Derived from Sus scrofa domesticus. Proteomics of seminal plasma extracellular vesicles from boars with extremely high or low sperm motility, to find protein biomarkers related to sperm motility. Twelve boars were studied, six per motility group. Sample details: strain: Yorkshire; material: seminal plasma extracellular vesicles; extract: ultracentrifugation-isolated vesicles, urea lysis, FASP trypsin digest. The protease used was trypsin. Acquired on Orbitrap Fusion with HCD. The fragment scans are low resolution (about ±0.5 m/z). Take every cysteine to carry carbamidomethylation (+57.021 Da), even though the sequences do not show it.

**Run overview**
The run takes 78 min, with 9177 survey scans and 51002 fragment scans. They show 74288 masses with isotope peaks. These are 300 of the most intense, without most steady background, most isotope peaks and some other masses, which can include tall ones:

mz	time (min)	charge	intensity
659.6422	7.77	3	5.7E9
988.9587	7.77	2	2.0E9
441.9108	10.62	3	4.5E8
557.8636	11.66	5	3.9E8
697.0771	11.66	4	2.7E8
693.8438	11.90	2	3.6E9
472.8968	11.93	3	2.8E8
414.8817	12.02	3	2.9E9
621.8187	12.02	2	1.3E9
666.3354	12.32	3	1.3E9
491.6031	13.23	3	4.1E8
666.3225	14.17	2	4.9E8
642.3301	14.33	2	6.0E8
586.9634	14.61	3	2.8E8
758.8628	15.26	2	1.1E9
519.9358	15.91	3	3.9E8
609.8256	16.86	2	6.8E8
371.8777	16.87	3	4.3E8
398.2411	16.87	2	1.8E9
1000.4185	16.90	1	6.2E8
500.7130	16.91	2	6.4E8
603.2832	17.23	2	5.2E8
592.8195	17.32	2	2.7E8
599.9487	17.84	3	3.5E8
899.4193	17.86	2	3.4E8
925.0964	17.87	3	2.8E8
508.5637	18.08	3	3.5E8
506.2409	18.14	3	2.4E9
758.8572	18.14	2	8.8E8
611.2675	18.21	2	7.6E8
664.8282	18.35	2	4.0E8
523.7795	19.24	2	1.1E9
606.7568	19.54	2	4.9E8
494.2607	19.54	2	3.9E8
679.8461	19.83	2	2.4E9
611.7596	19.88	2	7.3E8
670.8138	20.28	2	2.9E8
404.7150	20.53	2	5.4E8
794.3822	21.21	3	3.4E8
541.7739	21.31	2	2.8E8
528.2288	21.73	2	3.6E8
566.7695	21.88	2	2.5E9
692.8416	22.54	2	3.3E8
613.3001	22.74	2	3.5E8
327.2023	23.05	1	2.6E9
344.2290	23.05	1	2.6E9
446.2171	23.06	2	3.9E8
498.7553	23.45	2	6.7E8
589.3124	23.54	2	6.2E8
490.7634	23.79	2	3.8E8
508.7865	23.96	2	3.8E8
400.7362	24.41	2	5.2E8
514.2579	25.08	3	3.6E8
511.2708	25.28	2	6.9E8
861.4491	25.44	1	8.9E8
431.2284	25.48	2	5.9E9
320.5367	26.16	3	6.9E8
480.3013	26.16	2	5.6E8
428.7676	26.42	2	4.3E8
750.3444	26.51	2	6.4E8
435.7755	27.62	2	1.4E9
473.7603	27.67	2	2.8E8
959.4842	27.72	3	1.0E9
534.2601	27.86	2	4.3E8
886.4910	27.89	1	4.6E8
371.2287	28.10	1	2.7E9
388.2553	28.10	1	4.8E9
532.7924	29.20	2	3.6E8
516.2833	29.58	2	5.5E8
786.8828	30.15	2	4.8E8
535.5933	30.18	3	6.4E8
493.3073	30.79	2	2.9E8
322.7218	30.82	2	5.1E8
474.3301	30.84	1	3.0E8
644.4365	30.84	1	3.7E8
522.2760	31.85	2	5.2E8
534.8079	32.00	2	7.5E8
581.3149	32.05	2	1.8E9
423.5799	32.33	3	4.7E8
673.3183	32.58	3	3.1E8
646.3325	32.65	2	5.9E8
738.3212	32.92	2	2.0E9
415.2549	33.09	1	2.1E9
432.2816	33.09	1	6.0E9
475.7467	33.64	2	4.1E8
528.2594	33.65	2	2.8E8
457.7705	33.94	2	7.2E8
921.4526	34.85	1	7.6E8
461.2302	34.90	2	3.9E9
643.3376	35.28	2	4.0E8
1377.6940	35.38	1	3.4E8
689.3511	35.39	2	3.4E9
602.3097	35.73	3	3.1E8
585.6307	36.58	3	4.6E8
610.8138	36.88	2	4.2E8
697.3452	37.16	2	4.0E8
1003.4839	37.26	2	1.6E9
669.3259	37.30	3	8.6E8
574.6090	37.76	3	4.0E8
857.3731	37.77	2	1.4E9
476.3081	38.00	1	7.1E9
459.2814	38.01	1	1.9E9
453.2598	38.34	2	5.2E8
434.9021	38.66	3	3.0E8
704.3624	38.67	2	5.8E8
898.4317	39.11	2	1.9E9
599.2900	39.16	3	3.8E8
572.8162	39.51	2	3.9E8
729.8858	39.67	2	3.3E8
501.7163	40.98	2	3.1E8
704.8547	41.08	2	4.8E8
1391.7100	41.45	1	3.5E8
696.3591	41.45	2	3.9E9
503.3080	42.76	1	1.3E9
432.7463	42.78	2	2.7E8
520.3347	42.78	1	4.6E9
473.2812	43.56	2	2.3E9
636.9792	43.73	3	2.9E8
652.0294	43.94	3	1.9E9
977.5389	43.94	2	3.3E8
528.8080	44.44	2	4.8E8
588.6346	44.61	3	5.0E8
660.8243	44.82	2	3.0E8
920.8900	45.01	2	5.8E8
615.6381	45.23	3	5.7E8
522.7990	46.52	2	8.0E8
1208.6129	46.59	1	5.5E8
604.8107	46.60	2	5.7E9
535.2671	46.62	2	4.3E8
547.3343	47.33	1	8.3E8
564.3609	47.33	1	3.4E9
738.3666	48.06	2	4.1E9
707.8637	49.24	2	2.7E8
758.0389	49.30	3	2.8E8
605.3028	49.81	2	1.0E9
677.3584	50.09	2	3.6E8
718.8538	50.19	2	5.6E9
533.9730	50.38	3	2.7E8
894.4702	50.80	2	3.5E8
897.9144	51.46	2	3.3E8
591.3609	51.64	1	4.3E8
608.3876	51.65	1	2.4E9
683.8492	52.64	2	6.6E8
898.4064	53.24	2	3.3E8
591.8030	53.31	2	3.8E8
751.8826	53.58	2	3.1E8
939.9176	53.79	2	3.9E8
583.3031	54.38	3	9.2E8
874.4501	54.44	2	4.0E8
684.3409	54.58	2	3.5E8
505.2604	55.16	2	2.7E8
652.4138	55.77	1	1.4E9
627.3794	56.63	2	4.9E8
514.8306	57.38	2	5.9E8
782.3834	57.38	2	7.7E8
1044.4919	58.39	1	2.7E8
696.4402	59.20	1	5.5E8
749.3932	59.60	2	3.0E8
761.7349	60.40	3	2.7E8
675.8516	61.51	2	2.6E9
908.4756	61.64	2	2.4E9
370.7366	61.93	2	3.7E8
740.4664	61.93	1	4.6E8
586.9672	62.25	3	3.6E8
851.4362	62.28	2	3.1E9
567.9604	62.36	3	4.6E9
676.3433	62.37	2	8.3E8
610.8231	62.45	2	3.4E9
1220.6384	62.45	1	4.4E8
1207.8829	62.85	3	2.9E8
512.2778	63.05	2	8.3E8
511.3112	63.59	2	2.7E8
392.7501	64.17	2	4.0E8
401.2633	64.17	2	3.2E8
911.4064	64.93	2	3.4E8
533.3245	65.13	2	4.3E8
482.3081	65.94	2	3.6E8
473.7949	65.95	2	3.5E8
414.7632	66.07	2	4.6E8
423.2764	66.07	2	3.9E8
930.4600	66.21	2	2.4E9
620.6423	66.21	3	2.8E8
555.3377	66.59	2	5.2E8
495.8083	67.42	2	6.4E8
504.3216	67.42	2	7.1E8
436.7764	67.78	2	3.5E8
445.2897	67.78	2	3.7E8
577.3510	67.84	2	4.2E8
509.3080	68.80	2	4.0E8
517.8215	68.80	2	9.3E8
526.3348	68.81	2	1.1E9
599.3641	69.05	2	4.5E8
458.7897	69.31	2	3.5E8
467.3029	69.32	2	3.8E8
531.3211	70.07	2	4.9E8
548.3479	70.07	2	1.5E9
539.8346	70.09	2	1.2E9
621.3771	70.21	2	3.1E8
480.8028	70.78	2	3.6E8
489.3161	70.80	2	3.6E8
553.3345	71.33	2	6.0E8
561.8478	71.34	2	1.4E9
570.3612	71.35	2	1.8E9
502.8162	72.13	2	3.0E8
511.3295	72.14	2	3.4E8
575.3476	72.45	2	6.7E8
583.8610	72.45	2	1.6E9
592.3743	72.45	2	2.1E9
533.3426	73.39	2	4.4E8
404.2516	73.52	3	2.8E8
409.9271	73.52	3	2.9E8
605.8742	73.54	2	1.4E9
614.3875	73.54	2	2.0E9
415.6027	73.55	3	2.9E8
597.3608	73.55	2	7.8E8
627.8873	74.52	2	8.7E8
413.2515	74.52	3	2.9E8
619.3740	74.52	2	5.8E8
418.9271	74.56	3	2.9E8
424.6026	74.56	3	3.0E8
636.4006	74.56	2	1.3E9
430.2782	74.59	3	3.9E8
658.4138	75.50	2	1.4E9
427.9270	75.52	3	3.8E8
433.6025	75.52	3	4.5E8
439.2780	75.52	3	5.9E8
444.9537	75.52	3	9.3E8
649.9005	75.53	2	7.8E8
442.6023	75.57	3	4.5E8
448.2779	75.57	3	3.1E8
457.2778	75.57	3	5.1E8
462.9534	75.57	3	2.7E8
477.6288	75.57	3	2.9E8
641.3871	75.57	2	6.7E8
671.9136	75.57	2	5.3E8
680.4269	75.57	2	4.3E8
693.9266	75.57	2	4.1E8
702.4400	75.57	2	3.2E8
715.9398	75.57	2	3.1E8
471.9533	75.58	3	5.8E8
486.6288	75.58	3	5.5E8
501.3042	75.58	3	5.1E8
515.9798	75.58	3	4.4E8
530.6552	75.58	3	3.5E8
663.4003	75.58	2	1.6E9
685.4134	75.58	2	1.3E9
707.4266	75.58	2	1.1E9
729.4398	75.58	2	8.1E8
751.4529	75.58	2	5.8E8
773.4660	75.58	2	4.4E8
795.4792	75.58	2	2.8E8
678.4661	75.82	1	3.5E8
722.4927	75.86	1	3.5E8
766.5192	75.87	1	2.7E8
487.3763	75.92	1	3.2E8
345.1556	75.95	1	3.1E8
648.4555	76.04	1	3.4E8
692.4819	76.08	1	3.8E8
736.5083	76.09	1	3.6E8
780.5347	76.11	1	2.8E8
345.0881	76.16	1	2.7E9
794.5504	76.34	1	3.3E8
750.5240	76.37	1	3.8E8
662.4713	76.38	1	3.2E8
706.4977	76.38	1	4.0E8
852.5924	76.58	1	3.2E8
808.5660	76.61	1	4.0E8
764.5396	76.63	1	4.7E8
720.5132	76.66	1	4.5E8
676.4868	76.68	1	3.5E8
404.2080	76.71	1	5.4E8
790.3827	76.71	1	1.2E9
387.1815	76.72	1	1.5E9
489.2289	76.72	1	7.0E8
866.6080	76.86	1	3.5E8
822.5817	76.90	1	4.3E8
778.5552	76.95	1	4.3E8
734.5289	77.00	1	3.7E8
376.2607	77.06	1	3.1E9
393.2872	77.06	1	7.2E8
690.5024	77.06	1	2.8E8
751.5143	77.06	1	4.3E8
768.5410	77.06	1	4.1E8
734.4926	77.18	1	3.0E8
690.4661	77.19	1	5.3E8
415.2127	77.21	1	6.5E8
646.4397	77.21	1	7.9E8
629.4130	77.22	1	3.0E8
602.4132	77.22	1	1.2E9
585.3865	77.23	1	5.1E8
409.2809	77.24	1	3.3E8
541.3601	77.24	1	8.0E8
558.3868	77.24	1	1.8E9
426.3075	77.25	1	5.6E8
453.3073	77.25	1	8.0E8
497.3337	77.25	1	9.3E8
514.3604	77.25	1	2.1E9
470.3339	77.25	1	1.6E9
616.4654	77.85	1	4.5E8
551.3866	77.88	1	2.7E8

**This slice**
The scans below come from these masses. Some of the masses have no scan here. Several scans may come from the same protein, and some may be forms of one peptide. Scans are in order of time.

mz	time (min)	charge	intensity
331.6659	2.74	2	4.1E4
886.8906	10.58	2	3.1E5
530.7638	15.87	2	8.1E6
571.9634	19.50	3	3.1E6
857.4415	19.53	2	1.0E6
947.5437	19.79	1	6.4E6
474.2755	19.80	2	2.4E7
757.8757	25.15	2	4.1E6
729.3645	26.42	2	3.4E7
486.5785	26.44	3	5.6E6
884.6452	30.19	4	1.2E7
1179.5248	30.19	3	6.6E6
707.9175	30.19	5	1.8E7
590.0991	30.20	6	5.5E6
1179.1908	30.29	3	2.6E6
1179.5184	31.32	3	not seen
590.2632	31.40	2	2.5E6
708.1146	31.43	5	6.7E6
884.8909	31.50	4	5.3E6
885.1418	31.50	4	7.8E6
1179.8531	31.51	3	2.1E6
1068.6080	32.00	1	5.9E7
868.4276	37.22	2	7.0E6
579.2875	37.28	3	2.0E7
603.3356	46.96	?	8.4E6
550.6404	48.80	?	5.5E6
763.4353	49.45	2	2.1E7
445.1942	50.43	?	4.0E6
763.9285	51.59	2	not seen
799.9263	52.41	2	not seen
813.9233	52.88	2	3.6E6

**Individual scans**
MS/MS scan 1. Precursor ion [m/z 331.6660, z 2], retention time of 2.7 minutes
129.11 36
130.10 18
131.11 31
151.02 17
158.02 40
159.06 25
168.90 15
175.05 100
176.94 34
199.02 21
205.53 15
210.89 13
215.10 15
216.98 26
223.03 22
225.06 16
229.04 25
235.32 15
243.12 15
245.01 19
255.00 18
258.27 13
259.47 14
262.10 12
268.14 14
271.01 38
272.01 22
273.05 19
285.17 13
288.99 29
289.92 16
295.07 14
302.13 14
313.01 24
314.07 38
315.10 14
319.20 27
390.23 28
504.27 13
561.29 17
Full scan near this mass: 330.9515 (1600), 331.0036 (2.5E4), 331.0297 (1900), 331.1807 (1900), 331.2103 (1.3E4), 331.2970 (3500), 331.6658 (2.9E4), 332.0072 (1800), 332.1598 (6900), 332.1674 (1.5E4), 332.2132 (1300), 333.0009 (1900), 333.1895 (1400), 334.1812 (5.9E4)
Assigned peaks:
- y1+, 175.05
- a2+, 131.11
- y4+, 390.23
- y3+, 319.20
- b2+, 159.06
- y6+, 561.29
- y3-NH3+, 302.13
- y5+, 504.27
- y2+, 262.10
Top candidate: TGNAGSR
Probability: 0.99

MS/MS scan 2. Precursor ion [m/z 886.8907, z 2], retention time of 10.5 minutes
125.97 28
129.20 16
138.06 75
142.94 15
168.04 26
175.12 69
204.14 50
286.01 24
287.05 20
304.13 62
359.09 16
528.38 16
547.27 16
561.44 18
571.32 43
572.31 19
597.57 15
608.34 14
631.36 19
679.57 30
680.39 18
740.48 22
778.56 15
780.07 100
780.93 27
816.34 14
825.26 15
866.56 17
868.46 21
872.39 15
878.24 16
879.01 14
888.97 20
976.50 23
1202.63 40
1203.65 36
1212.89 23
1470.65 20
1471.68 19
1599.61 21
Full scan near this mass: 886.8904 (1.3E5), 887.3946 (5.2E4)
Assigned peaks:
- y14++, 780.07
- y1+, 175.12
- y2+, 304.13
- b5+, 571.32
- y11+, 1202.63
- y11+ 13C, 1203.65
- b3+, 286.01
- y9+, 976.50
- b8+, 868.46
- y13-NH3+, 1470.65
- b5+ 13C, 572.31
- y13-NH3+ 13C, 1471.68
- y4+, 561.44
- p-H2O++, 878.24
- y7-H2O+, 816.34
Top candidate: [Acetyl]-GDAERPEAAGSEQEER
Probability: 0.99

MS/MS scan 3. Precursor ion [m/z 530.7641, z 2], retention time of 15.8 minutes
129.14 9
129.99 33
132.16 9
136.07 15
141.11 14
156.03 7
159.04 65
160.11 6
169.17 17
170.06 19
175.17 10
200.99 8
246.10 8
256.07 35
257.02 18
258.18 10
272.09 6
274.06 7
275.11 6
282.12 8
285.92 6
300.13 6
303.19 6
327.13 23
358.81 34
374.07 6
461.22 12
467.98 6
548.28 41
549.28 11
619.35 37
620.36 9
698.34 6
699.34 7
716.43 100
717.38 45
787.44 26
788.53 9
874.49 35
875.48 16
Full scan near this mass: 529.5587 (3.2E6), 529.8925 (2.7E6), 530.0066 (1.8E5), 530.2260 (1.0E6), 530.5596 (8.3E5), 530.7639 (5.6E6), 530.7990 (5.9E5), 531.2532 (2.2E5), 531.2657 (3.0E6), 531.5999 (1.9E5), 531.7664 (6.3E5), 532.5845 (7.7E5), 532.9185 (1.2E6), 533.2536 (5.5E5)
Assigned peaks:
- y8+, 716.43
- y8+ 13C, 717.38
- y6+, 548.28
- y7+, 619.35
- y10+, 874.49
- b2-H2O+, 256.07
- y8++, 358.81
- y9+, 787.44
- b3-H2O+, 327.13
- y10+ 13C, 875.48
- y5+, 461.22
- y6+ 13C, 549.28
- y1+, 175.17
- y7+ 13C, 620.36
- y9+ 13C, 788.53
- a2+, 246.10
- y8-NH3+, 699.34
- b2+, 274.06
- y3+, 303.19
- y8-H2O+, 698.34
Top candidate: WSAPASSAAGR
Probability: 0.99

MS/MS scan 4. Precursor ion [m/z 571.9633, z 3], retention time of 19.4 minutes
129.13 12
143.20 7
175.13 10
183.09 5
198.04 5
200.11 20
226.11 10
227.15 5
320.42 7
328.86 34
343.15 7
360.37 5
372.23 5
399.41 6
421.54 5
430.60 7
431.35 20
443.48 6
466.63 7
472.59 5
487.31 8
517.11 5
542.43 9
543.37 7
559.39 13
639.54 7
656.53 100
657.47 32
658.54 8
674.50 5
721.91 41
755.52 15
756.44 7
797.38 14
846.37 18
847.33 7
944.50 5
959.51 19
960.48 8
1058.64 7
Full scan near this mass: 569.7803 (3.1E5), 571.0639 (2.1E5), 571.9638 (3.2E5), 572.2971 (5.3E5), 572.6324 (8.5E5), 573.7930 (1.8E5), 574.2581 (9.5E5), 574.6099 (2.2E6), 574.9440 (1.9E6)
Assigned peaks:
- y6+, 656.53
- y6++, 328.86
- y6+ 13C, 657.47
- y4+, 431.35
- b2+, 200.11
- b10+, 959.51
- b9+, 846.37
- y7+, 755.52
- y5+, 559.39
- b3++, 129.13
- y1+, 175.13
- b6+, 542.43
- b10+ 13C, 960.48
- b9+ 13C, 847.33
- y7+ 13C, 756.44
- b11+, 1058.64
- y3+, 360.37
- b4+, 372.23
Top candidate: AKGDAVSCGIVPQAQGR
Probability: 0.99

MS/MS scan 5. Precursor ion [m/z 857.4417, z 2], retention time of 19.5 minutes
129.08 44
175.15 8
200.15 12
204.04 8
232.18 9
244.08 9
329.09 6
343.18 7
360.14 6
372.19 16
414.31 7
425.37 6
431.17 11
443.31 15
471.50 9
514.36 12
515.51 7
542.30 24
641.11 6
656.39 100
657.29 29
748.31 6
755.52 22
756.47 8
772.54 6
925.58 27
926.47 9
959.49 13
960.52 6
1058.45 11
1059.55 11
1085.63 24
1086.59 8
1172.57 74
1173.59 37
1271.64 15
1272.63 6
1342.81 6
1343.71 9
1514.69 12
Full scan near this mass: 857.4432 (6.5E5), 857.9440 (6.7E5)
Same neutral mass as scan 4, in a different charge state and at about the same time. Recurring here: that scan's b6+, b10+, b11+, y1+, y3+, y4+, y6+ and y7+.
Assigned peaks:
- y6+, 656.39
- y11+, 1172.57
- y11+ 13C, 1173.59
- y6+ 13C, 657.29
- y9+, 925.58
- y10+, 1085.63
- b6+, 542.30
- y7+, 755.52
- b4+, 372.19
- y12+, 1271.64
- b5+, 443.31
- b10+, 959.49
- a6+, 514.36
- y15+, 1514.69
- b2+, 200.15
- y4+, 431.17
- b11+, 1058.45
- y2+, 232.18
- y9+ 13C, 926.47
- y10+ 13C, 1086.59
- y7+ 13C, 756.47
- y1+, 175.15
- y3-NH3+, 343.18
- y4-NH3+, 414.31
- b5-H2O+, 425.37
- y13+, 1342.81
- y12+ 13C, 1272.63
- y3+, 360.14
- b10+ 13C, 960.52
Top candidate: AKGDAVSCGIVPQAQGR
Probability: 0.99

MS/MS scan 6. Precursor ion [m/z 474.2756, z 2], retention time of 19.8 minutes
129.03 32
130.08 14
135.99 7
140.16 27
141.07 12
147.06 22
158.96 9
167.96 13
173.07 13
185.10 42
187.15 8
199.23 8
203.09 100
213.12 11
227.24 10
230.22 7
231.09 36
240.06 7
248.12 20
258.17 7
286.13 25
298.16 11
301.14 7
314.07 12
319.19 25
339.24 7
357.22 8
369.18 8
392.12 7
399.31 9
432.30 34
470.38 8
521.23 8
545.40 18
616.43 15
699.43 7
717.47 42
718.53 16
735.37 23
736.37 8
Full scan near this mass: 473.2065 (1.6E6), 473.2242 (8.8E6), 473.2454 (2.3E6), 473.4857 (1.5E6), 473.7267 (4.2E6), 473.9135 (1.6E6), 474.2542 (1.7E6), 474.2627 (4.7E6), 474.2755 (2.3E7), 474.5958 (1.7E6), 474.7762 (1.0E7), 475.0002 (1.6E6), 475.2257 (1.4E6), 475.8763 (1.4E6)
Assigned peaks:
- a2+, 203.09
- y7+, 717.47
- b2+, 231.09
- y4+, 432.30
- y1-H2O+, 129.03
- y3+, 319.19
- y1+, 147.06
- y2+, 248.12
- y5+, 545.40
- y7+ 13C, 718.53
- y6+, 616.43
- b3-H2O+, 314.07
- b2-H2O+, 213.12
- y3-H2O+, 301.14
- y2-H2O+, 230.22
- y7-H2O+, 699.43
Top candidate: TETAILATK
Probability: 0.99

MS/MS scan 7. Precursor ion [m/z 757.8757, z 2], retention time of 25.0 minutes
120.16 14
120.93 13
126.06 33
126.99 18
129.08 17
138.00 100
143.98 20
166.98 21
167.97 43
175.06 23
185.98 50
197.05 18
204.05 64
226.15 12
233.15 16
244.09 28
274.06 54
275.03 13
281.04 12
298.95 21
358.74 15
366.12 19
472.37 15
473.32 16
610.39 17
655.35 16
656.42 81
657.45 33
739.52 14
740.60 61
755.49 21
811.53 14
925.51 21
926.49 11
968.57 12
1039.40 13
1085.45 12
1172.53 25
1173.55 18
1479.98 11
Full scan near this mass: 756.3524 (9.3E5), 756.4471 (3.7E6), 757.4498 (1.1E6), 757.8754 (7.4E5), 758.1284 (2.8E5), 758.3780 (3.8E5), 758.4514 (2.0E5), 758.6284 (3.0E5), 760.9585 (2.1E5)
Relative to scan 4, the neutral mass is about 199.13 Da lighter. Shared peaks include that scan's y1+, y6+ and y7+.
Assigned peaks:
- y6+, 656.42
- y6+ 13C, 657.45
- b3+, 244.09
- y11+, 1172.53
- y1+, 175.06
- y7+, 755.49
- y9+, 925.51
- y11+ 13C, 1173.55
- b3-H2O+, 226.15
- y10+, 1085.45
- y9+ 13C, 926.49
Top candidate: GDAVSCGIVPQAQGR
Probability: 0.99

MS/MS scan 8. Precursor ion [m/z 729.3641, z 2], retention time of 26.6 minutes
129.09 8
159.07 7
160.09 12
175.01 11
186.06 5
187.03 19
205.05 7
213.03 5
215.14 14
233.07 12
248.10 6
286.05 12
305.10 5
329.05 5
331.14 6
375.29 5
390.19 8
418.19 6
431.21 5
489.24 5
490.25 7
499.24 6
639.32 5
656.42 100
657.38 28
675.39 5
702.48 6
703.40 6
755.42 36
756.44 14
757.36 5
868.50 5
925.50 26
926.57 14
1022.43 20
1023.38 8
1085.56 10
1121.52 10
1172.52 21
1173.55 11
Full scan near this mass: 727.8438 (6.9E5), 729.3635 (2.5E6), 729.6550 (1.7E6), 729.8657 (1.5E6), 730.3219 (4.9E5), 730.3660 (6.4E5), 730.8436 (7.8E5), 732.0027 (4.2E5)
Relative to scan 7, this peptide measures about 57.02 Da lighter. Shared peaks include that scan's y1+, y6+, y7+, y9+, y10+ and y11+. Shifted by that mass: that scan's b3+ to 187.03 (b2+ here).
Assigned peaks:
- y6+, 656.42
- y7+, 755.42
- y6+ 13C, 657.38
- y9+, 925.50
- y11+, 1172.52
- b2+, 187.03
- y9+ 13C, 926.57
- y2-NH3+, 215.14
- y7+ 13C, 756.44
- b3+, 286.05
- y11+ 13C, 1173.55
- y1+, 175.01
- y10+, 1085.56
- a2+, 159.07
- b7+, 703.40
- y4+, 431.21
- y6-NH3+, 639.32
- y8+, 868.50
- a7+, 675.39
Top candidate: DAVSCGIVPQAQGR
Probability: 0.99

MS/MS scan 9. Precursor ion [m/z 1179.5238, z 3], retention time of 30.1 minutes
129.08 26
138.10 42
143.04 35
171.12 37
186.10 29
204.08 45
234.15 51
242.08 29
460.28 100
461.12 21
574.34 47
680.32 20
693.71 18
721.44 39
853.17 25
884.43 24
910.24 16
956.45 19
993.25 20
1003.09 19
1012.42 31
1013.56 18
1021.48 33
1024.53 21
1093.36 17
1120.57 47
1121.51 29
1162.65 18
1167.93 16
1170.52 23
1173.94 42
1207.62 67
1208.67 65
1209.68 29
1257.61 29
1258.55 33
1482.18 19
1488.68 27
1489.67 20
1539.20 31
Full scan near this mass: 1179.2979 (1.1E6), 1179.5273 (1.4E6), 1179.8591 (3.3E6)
Assigned peaks:
- y4+, 460.28
- y2+, 234.15
- y5+, 574.34
- b11+, 1120.57
- y6+, 721.44
- b2+, 171.12
- a2+, 143.04
- b10+, 1021.48
- y23++, 1258.55
- y9+, 1012.42
- b4++, 186.10
- b12+, 1257.61
- b3+, 242.08
- b11+ 13C, 1121.51
- y14+, 1488.68
- y1-H2O+, 129.08
- b16++, 853.17
- b9+, 884.43
- y11+, 1170.52
- y4+ 13C, 461.12
- b19++, 1024.53
- y14+ 13C, 1489.67
- b7+, 680.32
- b13++, 693.71
- y9+ 13C, 1013.56
- b17++, 910.24
Top candidate: GLAEGDHGFHVHQFGDNTQGCTSAGPHFNPESK picked at isotope +1
Probability: 0.50
Next best: GLAEGDHGFHVHQFGDN[Deamidated]TQGCTSAGPHFNPESK 0.25; GLAEGDHGFHVHQ[Deamidated]FGDNTQGCTSAGPHFNPESK 0.05; anything else 0.20

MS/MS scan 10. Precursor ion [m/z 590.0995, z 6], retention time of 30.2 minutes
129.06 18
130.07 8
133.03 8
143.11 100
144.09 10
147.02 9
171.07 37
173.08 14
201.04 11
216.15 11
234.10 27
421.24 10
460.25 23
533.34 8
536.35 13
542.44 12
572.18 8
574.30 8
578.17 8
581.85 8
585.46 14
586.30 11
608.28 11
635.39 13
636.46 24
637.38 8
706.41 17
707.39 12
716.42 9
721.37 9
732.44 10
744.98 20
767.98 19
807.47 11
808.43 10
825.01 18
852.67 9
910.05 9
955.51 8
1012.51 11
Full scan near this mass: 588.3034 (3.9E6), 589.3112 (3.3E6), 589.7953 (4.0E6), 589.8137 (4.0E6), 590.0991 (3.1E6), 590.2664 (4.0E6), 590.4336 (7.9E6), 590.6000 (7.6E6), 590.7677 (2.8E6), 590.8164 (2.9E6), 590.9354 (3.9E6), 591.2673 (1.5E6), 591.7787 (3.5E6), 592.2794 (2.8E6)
Assigned peaks:
- a2+, 143.11
- b2+, 171.07
- y2+, 234.10
- y12++, 636.46
- y4+, 460.25
- y14++, 744.98
- y1-H2O+, 129.06
- y10++, 542.44
- y9+, 1012.51
- y2-H2O+, 216.15
- y6+, 721.37
- b17++, 910.05
- y1+, 147.02
- y13++, 716.42
- y8+, 955.51
- y5+, 574.30
Top candidate: GLAEGDHGFHVHQFGDNTQGCTSAGPHFNPESK
Probability: 0.99

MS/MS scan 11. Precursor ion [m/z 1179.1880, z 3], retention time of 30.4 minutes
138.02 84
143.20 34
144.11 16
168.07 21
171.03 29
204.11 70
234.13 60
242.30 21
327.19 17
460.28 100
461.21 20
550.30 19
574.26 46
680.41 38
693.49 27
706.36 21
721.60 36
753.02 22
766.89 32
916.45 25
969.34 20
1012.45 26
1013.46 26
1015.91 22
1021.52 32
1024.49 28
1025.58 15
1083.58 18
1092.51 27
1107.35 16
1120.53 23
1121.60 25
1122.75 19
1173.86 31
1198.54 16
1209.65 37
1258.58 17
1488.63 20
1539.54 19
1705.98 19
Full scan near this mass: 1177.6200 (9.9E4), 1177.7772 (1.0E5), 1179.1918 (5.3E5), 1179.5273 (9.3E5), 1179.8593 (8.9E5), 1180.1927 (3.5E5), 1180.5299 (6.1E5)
The same neutral mass as scan 10, in a different charge state and at about the same time. Shared peaks include that scan's b2+, y2+, y4+, y5+, y6+ and y9+.
Assigned peaks:
- y4+, 460.28
- y2+, 234.13
- y5+, 574.26
- b7+, 680.41
- y6+, 721.60
- a2+, 143.20
- b14++, 766.89
- b10+, 1021.52
- b2+, 171.03
- b19++, 1024.49
- b13++, 693.49
- a11+, 1092.51
- y9+, 1012.45
- y17++, 916.45
- b11+, 1120.53
- b19-NH3++ or b19-H2O++, 1015.91
- b3+, 242.30
- y4+ 13C, 461.21
- y14+, 1488.63
- y10+, 1083.58
Top candidate: GLAEGDHGFHVHQFGDNTQGCTSAGPHFNPESK
Probability: 0.90

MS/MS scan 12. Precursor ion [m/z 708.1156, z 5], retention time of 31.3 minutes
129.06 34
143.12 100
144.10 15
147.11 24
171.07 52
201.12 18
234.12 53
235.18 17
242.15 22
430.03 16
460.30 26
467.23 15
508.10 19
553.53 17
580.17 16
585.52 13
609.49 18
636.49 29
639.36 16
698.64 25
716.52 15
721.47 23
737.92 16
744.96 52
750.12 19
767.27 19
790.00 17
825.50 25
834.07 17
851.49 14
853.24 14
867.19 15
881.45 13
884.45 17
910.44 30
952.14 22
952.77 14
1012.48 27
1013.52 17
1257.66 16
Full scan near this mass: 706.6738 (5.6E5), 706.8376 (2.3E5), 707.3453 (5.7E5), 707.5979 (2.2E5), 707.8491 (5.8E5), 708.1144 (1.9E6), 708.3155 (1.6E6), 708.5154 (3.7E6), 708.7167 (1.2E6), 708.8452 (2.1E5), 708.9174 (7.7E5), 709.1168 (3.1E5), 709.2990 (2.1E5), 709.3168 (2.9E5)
Assigned peaks:
- a2+, 143.12
- y2+, 234.12
- b2+, 171.07
- y14++, 744.96
- y1-H2O+, 129.06
- b17++, 910.44
- y12++, 636.49
- y9+, 1012.48
- y4+, 460.30
- y1+, 147.11
- y6+, 721.47
- b18-H2O++, 952.14
- b3+, 242.15
- b22+++, 790.00
- b9+, 884.45
- y9+ 13C, 1013.52
- b12+, 1257.66
- y13++, 716.52
- b16++, 853.24
Top candidate: GLAEGDHGFHVHQFGDN[Deamidated]TQGCTSAGPHFNPESK
Probability: 0.50
Next best: GLAEGDHGFHVHQ[Deamidated]FGDNTQGCTSAGPHFNPESK 0.30; GLAEGDHGFHVHQFGDNTQ[Deamidated]GCTSAGPHFNPESK 0.05; GLAEGDHGFHVHQFGDNTQGCTSAGPHFNPESK picked at isotope +1 0.05

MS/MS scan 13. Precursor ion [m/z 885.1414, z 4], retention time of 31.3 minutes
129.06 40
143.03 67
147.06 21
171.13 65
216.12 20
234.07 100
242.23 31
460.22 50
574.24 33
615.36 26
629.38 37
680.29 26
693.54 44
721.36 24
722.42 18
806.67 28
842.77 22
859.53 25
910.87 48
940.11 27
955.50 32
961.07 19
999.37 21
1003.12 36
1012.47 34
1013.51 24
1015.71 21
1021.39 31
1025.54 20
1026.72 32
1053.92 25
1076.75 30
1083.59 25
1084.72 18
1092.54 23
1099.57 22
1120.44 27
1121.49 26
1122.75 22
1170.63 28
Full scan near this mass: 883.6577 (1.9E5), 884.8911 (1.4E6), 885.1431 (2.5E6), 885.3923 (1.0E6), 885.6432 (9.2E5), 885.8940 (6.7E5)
Assigned peaks:
- y2+, 234.07
- a2+, 143.03
- b2+, 171.13
- y4+, 460.22
- b17++, 910.87
- b13++, 693.54
- y1-H2O+, 129.06
- b12++, 629.38
- y19++, 1003.12
- y9+, 1012.47
- y5+, 574.24
- b29+++, 1026.72
- y8+, 955.50
- b10+, 1021.39
- b3+, 242.23
- y20++, 1076.75
- y22+++, 806.67
- y11+, 1170.63
- b11+, 1120.44
- b7+, 680.29
- y16++, 859.53
- b20++, 1053.92
- y10+, 1083.59
- y9+ 13C, 1013.51
- y6+, 721.36
- a11+, 1092.54
- y1+, 147.06
- y2-H2O+, 216.12
- b18++, 961.07
- y10+ 13C, 1084.72
Top candidate: GLAEGDHGFHVHQFGDN[Deamidated]TQGCTSAGPHFNPESK picked at isotope +1
Probability: 0.85
Next best: anything else 0.15

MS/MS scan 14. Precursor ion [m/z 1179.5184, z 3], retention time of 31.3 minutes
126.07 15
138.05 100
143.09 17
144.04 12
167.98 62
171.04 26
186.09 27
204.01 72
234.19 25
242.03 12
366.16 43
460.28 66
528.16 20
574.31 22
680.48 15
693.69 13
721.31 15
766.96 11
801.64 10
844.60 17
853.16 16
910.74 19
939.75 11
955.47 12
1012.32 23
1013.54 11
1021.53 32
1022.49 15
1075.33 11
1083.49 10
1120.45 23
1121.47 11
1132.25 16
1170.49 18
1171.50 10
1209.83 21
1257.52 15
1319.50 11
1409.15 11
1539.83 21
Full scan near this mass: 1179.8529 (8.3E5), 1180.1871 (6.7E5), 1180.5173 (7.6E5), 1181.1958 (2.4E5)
Relative to scan 10, the neutral mass is about 0.98 Da heavier. The peaks in common include scan 10's b2+, y2+, y4+, y5+, y6+, y8+ and y9+.
Assigned peaks:
- y4+, 460.28
- b10+, 1021.53
- b4++, 186.09
- b2+, 171.04
- y2+, 234.19
- b11+, 1120.45
- y9+, 1012.32
- y5+, 574.31
- b17++, 910.74
- y11+, 1170.49
- a2+, 143.09
- b16++, 853.16
- b12+, 1257.52
- b7+, 680.48
- y6+, 721.31
- b10+ 13C, 1022.49
- b13++, 693.69
- y8+, 955.47
- b3+, 242.03
- b27+++, 939.75
- b11+ 13C, 1121.47
- b14++, 766.96
- y10+, 1083.49
- y11+ 13C, 1171.50
Top candidate: GLAEGDHGFHVHQFGDN[Deamidated]TQGCTSAGPHFNPESK
Probability: 0.70
Next best: GLAEGDHGFHVHQ[Deamidated]FGDNTQGCTSAGPHFNPESK 0.15; GLAEGDHGFHVHQFGDNTQ[Deamidated]GCTSAGPHFNPESK 0.10

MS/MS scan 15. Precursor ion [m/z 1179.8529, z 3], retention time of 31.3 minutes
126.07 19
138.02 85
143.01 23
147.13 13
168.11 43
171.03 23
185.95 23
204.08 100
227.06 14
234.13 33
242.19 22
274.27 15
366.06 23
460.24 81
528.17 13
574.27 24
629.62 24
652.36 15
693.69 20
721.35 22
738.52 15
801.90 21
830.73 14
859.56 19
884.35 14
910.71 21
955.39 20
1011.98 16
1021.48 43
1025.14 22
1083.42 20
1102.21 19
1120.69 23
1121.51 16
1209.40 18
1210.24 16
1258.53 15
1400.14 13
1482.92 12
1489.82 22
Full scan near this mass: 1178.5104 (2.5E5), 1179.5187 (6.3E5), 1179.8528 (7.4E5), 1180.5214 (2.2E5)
Assigned peaks:
- y4+, 460.24
- b10+, 1021.48
- y2+, 234.13
- y5+, 574.27
- b12++, 629.62
- a2+, 143.01
- b2+, 171.03
- b19++, 1025.14
- y6+, 721.35
- b3+, 242.19
- b17++, 910.71
- y8+, 955.39
- y10+, 1083.42
- y16++, 859.56
- y22++, 1209.40
- a7+, 652.36
- y23++, 1258.53
- b9+, 884.35
- y1+, 147.13
Top candidate: GLAEGDHGFHVHQFGDN[Deamidated]TQGCTSAGPHFNPESK picked at isotope +1
Probability: 0.85
Next best: anything else 0.15

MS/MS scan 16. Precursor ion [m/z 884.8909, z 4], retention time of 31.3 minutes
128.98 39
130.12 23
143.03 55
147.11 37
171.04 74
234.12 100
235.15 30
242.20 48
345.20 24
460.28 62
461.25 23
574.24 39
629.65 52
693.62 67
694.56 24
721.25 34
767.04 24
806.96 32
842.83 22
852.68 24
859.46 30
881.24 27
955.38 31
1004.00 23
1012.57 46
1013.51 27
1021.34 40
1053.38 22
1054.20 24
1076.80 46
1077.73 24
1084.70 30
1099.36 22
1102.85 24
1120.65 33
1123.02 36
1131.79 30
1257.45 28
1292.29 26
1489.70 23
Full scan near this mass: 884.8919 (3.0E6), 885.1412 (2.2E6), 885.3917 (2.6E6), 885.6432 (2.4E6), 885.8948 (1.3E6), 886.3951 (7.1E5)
Relative to scan 10, this peptide measures about 0.98 Da heavier. The peaks in common include scan 10's b2+, y1+, y2+, y4+, y5+, y6+, y8+ and y9+.
Assigned peaks:
- y2+, 234.12
- b2+, 171.04
- b13++, 693.62
- y4+, 460.28
- a2+, 143.03
- b12++, 629.65
- b3+, 242.20
- y9+, 1012.57
- y20++, 1076.80
- b10+, 1021.34
- y1-H2O+, 128.98
- y5+, 574.24
- y1+, 147.11
- y31+++, 1123.02
- y6+, 721.25
- b11+, 1120.65
- y8+, 955.38
- y16++, 859.46
- b12+, 1257.45
- y9+ 13C, 1013.51
- b16++, 852.68
- b14++, 767.04
- y3-H2O+, 345.20
- y4+ 13C, 461.25
- y30+++, 1099.36
- b20++, 1053.38
Top candidate: GLAEGDHGFHVHQFGDN[Deamidated]TQGCTSAGPHFNPESK
Probability: 0.85
Next best: GLAEGDHGFHVHQFGDNTQ[Deamidated]GCTSAGPHFNPESK 0.05

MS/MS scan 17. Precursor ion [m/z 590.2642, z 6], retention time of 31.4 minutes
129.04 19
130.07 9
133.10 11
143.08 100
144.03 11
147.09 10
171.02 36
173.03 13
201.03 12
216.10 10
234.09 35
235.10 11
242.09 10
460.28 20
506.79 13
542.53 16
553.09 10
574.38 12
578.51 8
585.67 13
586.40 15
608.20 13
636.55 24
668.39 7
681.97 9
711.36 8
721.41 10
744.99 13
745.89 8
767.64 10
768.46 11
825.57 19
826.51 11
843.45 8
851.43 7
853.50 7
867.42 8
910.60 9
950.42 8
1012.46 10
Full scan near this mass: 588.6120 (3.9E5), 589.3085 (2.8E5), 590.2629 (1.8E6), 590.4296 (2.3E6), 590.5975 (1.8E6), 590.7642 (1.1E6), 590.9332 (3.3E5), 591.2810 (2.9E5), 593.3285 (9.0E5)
Assigned peaks:
- a2+, 143.08
- b2+, 171.02
- y2+, 234.09
- y12++, 636.55
- y4+, 460.28
- y1-H2O+, 129.04
- y10++, 542.53
- y9++, 506.79
- y14++, 744.99
- y11++, 585.67
- y5+, 574.38
- y9+, 1012.46
- b3+, 242.09
- y1+, 147.09
- y2-H2O+, 216.10
- y6+, 721.41
- b17++, 910.60
- b9-NH3+, 867.42
Top candidate: GLAEGDHGFHVHQFGDN[Deamidated]TQGCTSAGPHFNPESK
Probability: 0.45
Next best: GLAEGDHGFHVHQ[Deamidated]FGDNTQGCTSAGPHFNPESK 0.20; GLAEGDHGFHVHQFGDNTQ[Deamidated]GCTSAGPHFNPESK 0.10; GLAEGDHGFHVHQFGDNTQGCTSAGPHFNPESK picked at isotope +1 0.10; anything else 0.15

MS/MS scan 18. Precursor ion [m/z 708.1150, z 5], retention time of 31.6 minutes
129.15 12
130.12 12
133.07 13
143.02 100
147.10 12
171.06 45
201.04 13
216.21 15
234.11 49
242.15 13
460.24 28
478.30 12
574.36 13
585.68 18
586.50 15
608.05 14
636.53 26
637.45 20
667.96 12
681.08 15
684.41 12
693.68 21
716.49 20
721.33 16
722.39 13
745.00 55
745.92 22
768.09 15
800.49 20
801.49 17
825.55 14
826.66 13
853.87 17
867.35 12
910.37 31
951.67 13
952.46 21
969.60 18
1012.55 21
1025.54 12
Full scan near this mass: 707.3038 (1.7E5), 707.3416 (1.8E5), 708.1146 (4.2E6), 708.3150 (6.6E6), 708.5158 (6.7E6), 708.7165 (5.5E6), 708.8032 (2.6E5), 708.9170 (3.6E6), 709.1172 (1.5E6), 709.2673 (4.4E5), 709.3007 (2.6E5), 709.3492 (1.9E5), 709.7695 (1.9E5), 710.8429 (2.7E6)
Assigned peaks:
- a2+, 143.02
- y14++, 745.00
- y2+, 234.11
- b2+, 171.06
- b17++, 910.37
- y4+, 460.24
- y12++, 636.53
- y9+, 1012.55
- y13++, 716.49
- y6+, 721.33
- y2-H2O+, 216.21
- b3+, 242.15
- y5+, 574.36
- y8++, 478.30
- y1+, 147.10
- y1-NH3+, 130.12
- y1-H2O+, 129.15
Top candidate: GLAEGDHGFHVHQFGDN[Deamidated]TQGCTSAGPHFNPESK
Probability: 0.45
Next best: GLAEGDHGFHVHQ[Deamidated]FGDNTQGCTSAGPHFNPESK 0.15; anything else 0.40

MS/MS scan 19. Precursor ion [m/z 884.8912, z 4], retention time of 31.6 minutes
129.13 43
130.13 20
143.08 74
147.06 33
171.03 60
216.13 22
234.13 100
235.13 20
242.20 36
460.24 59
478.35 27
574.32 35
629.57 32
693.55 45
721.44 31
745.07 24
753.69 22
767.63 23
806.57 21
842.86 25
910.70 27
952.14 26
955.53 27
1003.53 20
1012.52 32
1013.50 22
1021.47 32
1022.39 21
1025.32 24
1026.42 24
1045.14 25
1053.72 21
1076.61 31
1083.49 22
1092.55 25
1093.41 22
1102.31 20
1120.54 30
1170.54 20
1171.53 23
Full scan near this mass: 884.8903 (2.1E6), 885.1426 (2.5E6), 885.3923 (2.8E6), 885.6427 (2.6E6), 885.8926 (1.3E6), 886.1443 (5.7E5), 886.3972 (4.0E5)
The same precursor as scan 16 and at about the same time. Recurring here: scan 16's y1+, y2+, y4+, y5+, y6+, y8+, y9+ and y20++.
Assigned peaks:
- y2+, 234.13
- a2+, 143.08
- b2+, 171.03
- y4+, 460.24
- b13++, 693.55
- y1-H2O+, 129.13
- b3+, 242.20
- y5+, 574.32
- y1+, 147.06
- y9+, 1012.52
- b12++, 629.57
- b10+, 1021.47
- y6+, 721.44
- y20++, 1076.61
- b11+, 1120.54
- y8+, 955.53
- b17++, 910.70
- y8++, 478.35
- b18-H2O++, 952.14
- a11+, 1092.55
- b19++, 1025.32
- y14++, 745.07
- y2-H2O+, 216.13
- y10+, 1083.49
- y9+ 13C, 1013.50
- b20++, 1053.72
- b10+ 13C, 1022.39
- y22+++, 806.57
- y11+, 1170.54
Top candidate: GLAEGDHGFHVHQFGDN[Deamidated]TQGCTSAGPHFNPESK
Probability: 0.70
Next best: GLAEGDHGFHVHQFGDNTQ[Deamidated]GCTSAGPHFNPESK 0.10; GLAEGDHGFHVHQ[Deamidated]FGDNTQGCTSAGPHFNPESK 0.05; anything else 0.15

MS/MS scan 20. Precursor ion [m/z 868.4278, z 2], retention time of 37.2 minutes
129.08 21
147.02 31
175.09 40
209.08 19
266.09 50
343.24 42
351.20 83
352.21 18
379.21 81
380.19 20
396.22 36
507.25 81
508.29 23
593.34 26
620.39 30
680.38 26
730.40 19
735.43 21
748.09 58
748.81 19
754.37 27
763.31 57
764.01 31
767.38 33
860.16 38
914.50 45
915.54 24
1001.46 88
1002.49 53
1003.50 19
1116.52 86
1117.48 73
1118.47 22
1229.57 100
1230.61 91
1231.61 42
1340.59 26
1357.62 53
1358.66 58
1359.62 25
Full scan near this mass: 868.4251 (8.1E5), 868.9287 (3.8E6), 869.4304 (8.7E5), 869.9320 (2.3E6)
Assigned peaks:
- y11+, 1229.57
- y9+, 1001.46
- y10+, 1116.52
- a4+, 351.20
- b5+, 507.25
- b4+, 379.21
- y10+ 13C, 1117.48
- y13++, 748.09
- y12+, 1357.62
- y9+ 13C, 1002.49
- y8+, 914.50
- y1+, 175.09
- y7+, 767.38
- b6+, 620.39
- y5+, 593.34
- y6+, 680.38
- y12-NH3+, 1340.59
- y8+ 13C, 915.54
- b5+ 13C, 508.29
- b7+, 735.43
- b4+ 13C, 380.19
Top candidate: LGAHQLDSFSSSMTVR
Probability: 0.99

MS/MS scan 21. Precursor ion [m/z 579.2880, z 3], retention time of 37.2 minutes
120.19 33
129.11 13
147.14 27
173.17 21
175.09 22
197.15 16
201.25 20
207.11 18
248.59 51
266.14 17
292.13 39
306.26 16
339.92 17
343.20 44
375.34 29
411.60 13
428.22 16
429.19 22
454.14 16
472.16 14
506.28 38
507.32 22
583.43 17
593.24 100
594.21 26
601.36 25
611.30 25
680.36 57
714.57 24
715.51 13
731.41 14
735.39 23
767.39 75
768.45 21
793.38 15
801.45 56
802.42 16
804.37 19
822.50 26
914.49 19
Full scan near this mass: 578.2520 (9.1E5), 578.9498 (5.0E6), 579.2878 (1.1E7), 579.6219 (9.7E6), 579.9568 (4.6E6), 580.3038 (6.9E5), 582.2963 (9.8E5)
Same neutral mass as scan 20, at another charge and at about the same time. Shared peaks include that scan's b7+, y1+, y5+, y6+, y7+ and y8+.
Assigned peaks:
- y5+, 593.24
- y7+, 767.39
- y6+, 680.36
- y4+, 506.28
- F immonium, 120.19
- y3+, 375.34
- y5+ 13C, 594.21
- b8+, 822.50
- b7+, 735.39
- y1+, 175.09
- y7+ 13C, 768.45
- y8+, 914.49
- b8++, 411.60
Top candidate: LGAHQLDSFSSSMTVR
Probability: 0.99

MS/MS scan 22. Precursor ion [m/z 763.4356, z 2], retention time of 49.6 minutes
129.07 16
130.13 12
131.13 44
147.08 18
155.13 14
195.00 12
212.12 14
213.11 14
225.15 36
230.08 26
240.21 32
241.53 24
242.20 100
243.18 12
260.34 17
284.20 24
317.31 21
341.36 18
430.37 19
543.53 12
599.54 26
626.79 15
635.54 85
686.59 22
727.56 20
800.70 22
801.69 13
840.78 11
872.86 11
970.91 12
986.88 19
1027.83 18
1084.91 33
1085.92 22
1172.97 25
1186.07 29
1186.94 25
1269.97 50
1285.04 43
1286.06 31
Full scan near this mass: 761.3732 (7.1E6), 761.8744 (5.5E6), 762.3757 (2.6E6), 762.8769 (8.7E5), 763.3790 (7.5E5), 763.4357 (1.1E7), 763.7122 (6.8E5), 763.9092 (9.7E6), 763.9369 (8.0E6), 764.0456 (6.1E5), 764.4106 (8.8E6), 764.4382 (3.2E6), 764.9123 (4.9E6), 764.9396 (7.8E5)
Assigned peaks:
- b2+, 242.20
- y13+, 1285.04
- b2-NH3+, 225.15
- y11+, 1084.91
- y13+ 13C, 1286.06
- y12+, 1186.07
- y5+, 599.54
- y12+ 13C, 1186.94
- y6+, 686.59
- y11+ 13C, 1085.92
- y7+, 800.70
- y10+, 1027.83
- b3+, 341.36
- y2+, 260.34
- y7+ 13C, 801.69
- y9+, 970.91
- b9+, 840.78
Top candidate: LQVTGGGINSPLEIK
Probability: 0.99

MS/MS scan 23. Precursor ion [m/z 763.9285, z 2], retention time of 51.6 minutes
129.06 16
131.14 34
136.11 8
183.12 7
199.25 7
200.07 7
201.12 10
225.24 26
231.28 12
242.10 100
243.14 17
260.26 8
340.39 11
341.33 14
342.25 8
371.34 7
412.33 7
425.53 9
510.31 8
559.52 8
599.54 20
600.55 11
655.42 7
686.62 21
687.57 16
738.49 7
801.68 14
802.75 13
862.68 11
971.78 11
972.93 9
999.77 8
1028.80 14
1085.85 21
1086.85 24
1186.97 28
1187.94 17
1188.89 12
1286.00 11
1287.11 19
Compared with scan 22, this peptide measures about 0.99 Da heavier. The peaks in common include that scan's b2+, b3+, y2+, y5+ and y6+.
Assigned peaks:
- b2+, 242.10
- y12+, 1186.97
- b2-NH3+, 225.24
- y11+, 1085.85
- y6+, 686.62
- y5+, 599.54
- y12+ 13C, 1187.94
- b3+, 341.33
- y10+, 1028.80
- y7+, 801.68
- y13+, 1286.00
- y9+, 971.78
- b4-NH3+, 425.53
- y9+ 13C, 972.93
- y2+, 260.26
- y3-H2O+, 371.34
Top candidate: LQVTGGGIN[Deamidated]SPLEIK
Probability: 0.95

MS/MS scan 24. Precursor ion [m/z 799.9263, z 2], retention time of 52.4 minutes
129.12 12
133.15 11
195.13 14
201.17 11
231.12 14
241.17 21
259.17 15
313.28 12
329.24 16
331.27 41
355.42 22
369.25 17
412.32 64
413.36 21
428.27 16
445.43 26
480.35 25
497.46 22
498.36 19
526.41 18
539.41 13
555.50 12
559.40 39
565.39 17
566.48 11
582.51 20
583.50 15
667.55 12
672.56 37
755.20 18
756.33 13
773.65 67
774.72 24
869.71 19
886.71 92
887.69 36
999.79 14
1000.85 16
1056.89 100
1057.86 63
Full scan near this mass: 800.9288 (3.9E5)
Assigned peaks:
- y10+, 1056.89
- y8+, 886.71
- y7+, 773.65
- b4-H2O+, 412.32
- y10+ 13C, 1057.86
- y3+, 331.27
- y5+, 559.40
- y6+, 672.56
- y8+ 13C, 887.69
- y4+, 445.43
- y7+ 13C, 774.72
- b3-H2O+, 355.42
- b2-H2O+, 241.17
- b6-H2O+, 582.51
- y8-NH3+, 869.71
- b5-NH3+, 526.41
- b2+, 259.17
- a2+, 231.12
- y9+, 999.79
- y3-H2O+, 313.28
Top candidate: EENGLGILTLNNPSK
Probability: 0.99

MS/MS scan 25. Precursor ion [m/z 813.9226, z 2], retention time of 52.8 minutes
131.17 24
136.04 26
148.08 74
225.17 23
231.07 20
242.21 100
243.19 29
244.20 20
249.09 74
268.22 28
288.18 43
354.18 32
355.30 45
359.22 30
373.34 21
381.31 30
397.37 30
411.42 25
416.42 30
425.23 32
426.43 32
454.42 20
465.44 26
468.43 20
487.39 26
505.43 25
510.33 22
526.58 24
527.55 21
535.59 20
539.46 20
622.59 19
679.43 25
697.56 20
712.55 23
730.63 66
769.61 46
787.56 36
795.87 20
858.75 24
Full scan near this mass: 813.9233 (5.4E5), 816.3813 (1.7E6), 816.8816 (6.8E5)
Assigned peaks:
- b2+, 242.21
- y2+, 249.09
- y1+, 148.08
- y9+, 730.63
- b7+, 769.61
- b3+, 355.30
- y10+, 787.56
- b4+, 426.43
- y4-H2O+, 359.22
- y6-H2O+, 487.39
- y6+, 505.43
- y11+, 858.75
- y9-H2O+, 712.55
- b2-NH3+, 225.17
- b5-NH3+, 510.33
- b6-H2O+, 622.59
Top candidate: LQLATLEAGPGAAGAGTE
Probability: 0.99

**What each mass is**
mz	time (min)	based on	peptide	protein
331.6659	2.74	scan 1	TGNAGSR	SOD1
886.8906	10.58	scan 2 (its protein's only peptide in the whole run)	[Acetyl]-GDAERPEAAGSEQEER	ribonucleoside-diphosphate reductase (A0A480TJS0) (rests on one peptide)
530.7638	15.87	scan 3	WSAPASSAAGR	TMEM238
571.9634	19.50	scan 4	AKGDAVSCGIVPQAQGR	PRSS8
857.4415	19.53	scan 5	AKGDAVSCGIVPQAQGR	PRSS8
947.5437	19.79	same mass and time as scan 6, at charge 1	TETAILATK	UPAR/Ly6 domain-containing protein (A0A8D0NUS3)
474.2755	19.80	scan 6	TETAILATK	UPAR/Ly6 domain-containing protein (A0A8D0NUS3)
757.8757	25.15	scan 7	GDAVSCGIVPQAQGR	PRSS8
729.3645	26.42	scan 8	DAVSCGIVPQAQGR	PRSS8
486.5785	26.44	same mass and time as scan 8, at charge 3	DAVSCGIVPQAQGR	PRSS8
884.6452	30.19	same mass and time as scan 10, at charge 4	GLAEGDHGFHVHQFGDNTQGCTSAGPHFNPESK	SOD1
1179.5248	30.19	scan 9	GLAEGDHGFHVHQFGDNTQGCTSAGPHFNPESK picked at isotope +1 (modification uncertain)	SOD1
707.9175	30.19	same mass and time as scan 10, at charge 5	GLAEGDHGFHVHQFGDNTQGCTSAGPHFNPESK	SOD1
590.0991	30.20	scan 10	GLAEGDHGFHVHQFGDNTQGCTSAGPHFNPESK	SOD1
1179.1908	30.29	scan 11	GLAEGDHGFHVHQFGDNTQGCTSAGPHFNPESK	SOD1
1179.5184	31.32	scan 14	GLAEGDHGFHVHQFGDN[Deamidated]TQGCTSAGPHFNPESK (site uncertain)	SOD1
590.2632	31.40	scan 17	GLAEGDHGFHVHQFGDN[Deamidated]TQGCTSAGPHFNPESK (modification uncertain)	SOD1
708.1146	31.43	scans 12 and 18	GLAEGDHGFHVHQFGDN[Deamidated]TQGCTSAGPHFNPESK (modification uncertain)	SOD1
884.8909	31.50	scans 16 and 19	GLAEGDHGFHVHQFGDN[Deamidated]TQGCTSAGPHFNPESK (site uncertain)	SOD1
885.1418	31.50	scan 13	GLAEGDHGFHVHQFGDN[Deamidated]TQGCTSAGPHFNPESK picked at isotope +1	SOD1
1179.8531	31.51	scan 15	GLAEGDHGFHVHQFGDN[Deamidated]TQGCTSAGPHFNPESK picked at isotope +1	SOD1
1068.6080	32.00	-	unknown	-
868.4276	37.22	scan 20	LGAHQLDSFSSSMTVR	PRSS8
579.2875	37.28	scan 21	LGAHQLDSFSSSMTVR	PRSS8
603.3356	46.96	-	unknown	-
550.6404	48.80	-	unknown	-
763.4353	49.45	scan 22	LQVTGGGINSPLEIK	UPAR/Ly6 domain-containing protein (A0A8D0NUS3)
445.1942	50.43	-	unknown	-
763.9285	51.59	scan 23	LQVTGGGIN[Deamidated]SPLEIK	UPAR/Ly6 domain-containing protein (A0A8D0NUS3)
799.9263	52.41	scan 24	EENGLGILTLNNPSK	ECHDC1
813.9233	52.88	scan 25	LQLATLEAGPGAAGAGTE	TMEM238

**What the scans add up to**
- Scans 1, 9, 10, 11, 12, 13, 14, 15, 16, 17 and 19: 2 peptides of Superoxide dismutase [Cu-Zn] (SOD1, P04178). These scans cover residues 37-69 and 137-143 of its 153 residues. Scan 18 may belong here too.
- Scans 3 and 25: 2 peptides of Transmembrane protein 238 (TMEM238, A0A4X1UHX8). These scans cover residues 123-133 and 161-178 of its 178 residues.
- Scans 4, 5, 7, 8, 20 and 21: 4 peptides of Peptidase S1 domain-containing protein (PRSS8, A0A8D0TX74). These scans cover residues 30-46 and 102-117 of its 344 residues.
- Scans 6, 22 and 23: 2 peptides of UPAR/Ly6 domain-containing protein (A0A8D0NUS3). These scans cover residues 81-89 and 171-185 of its 248 residues.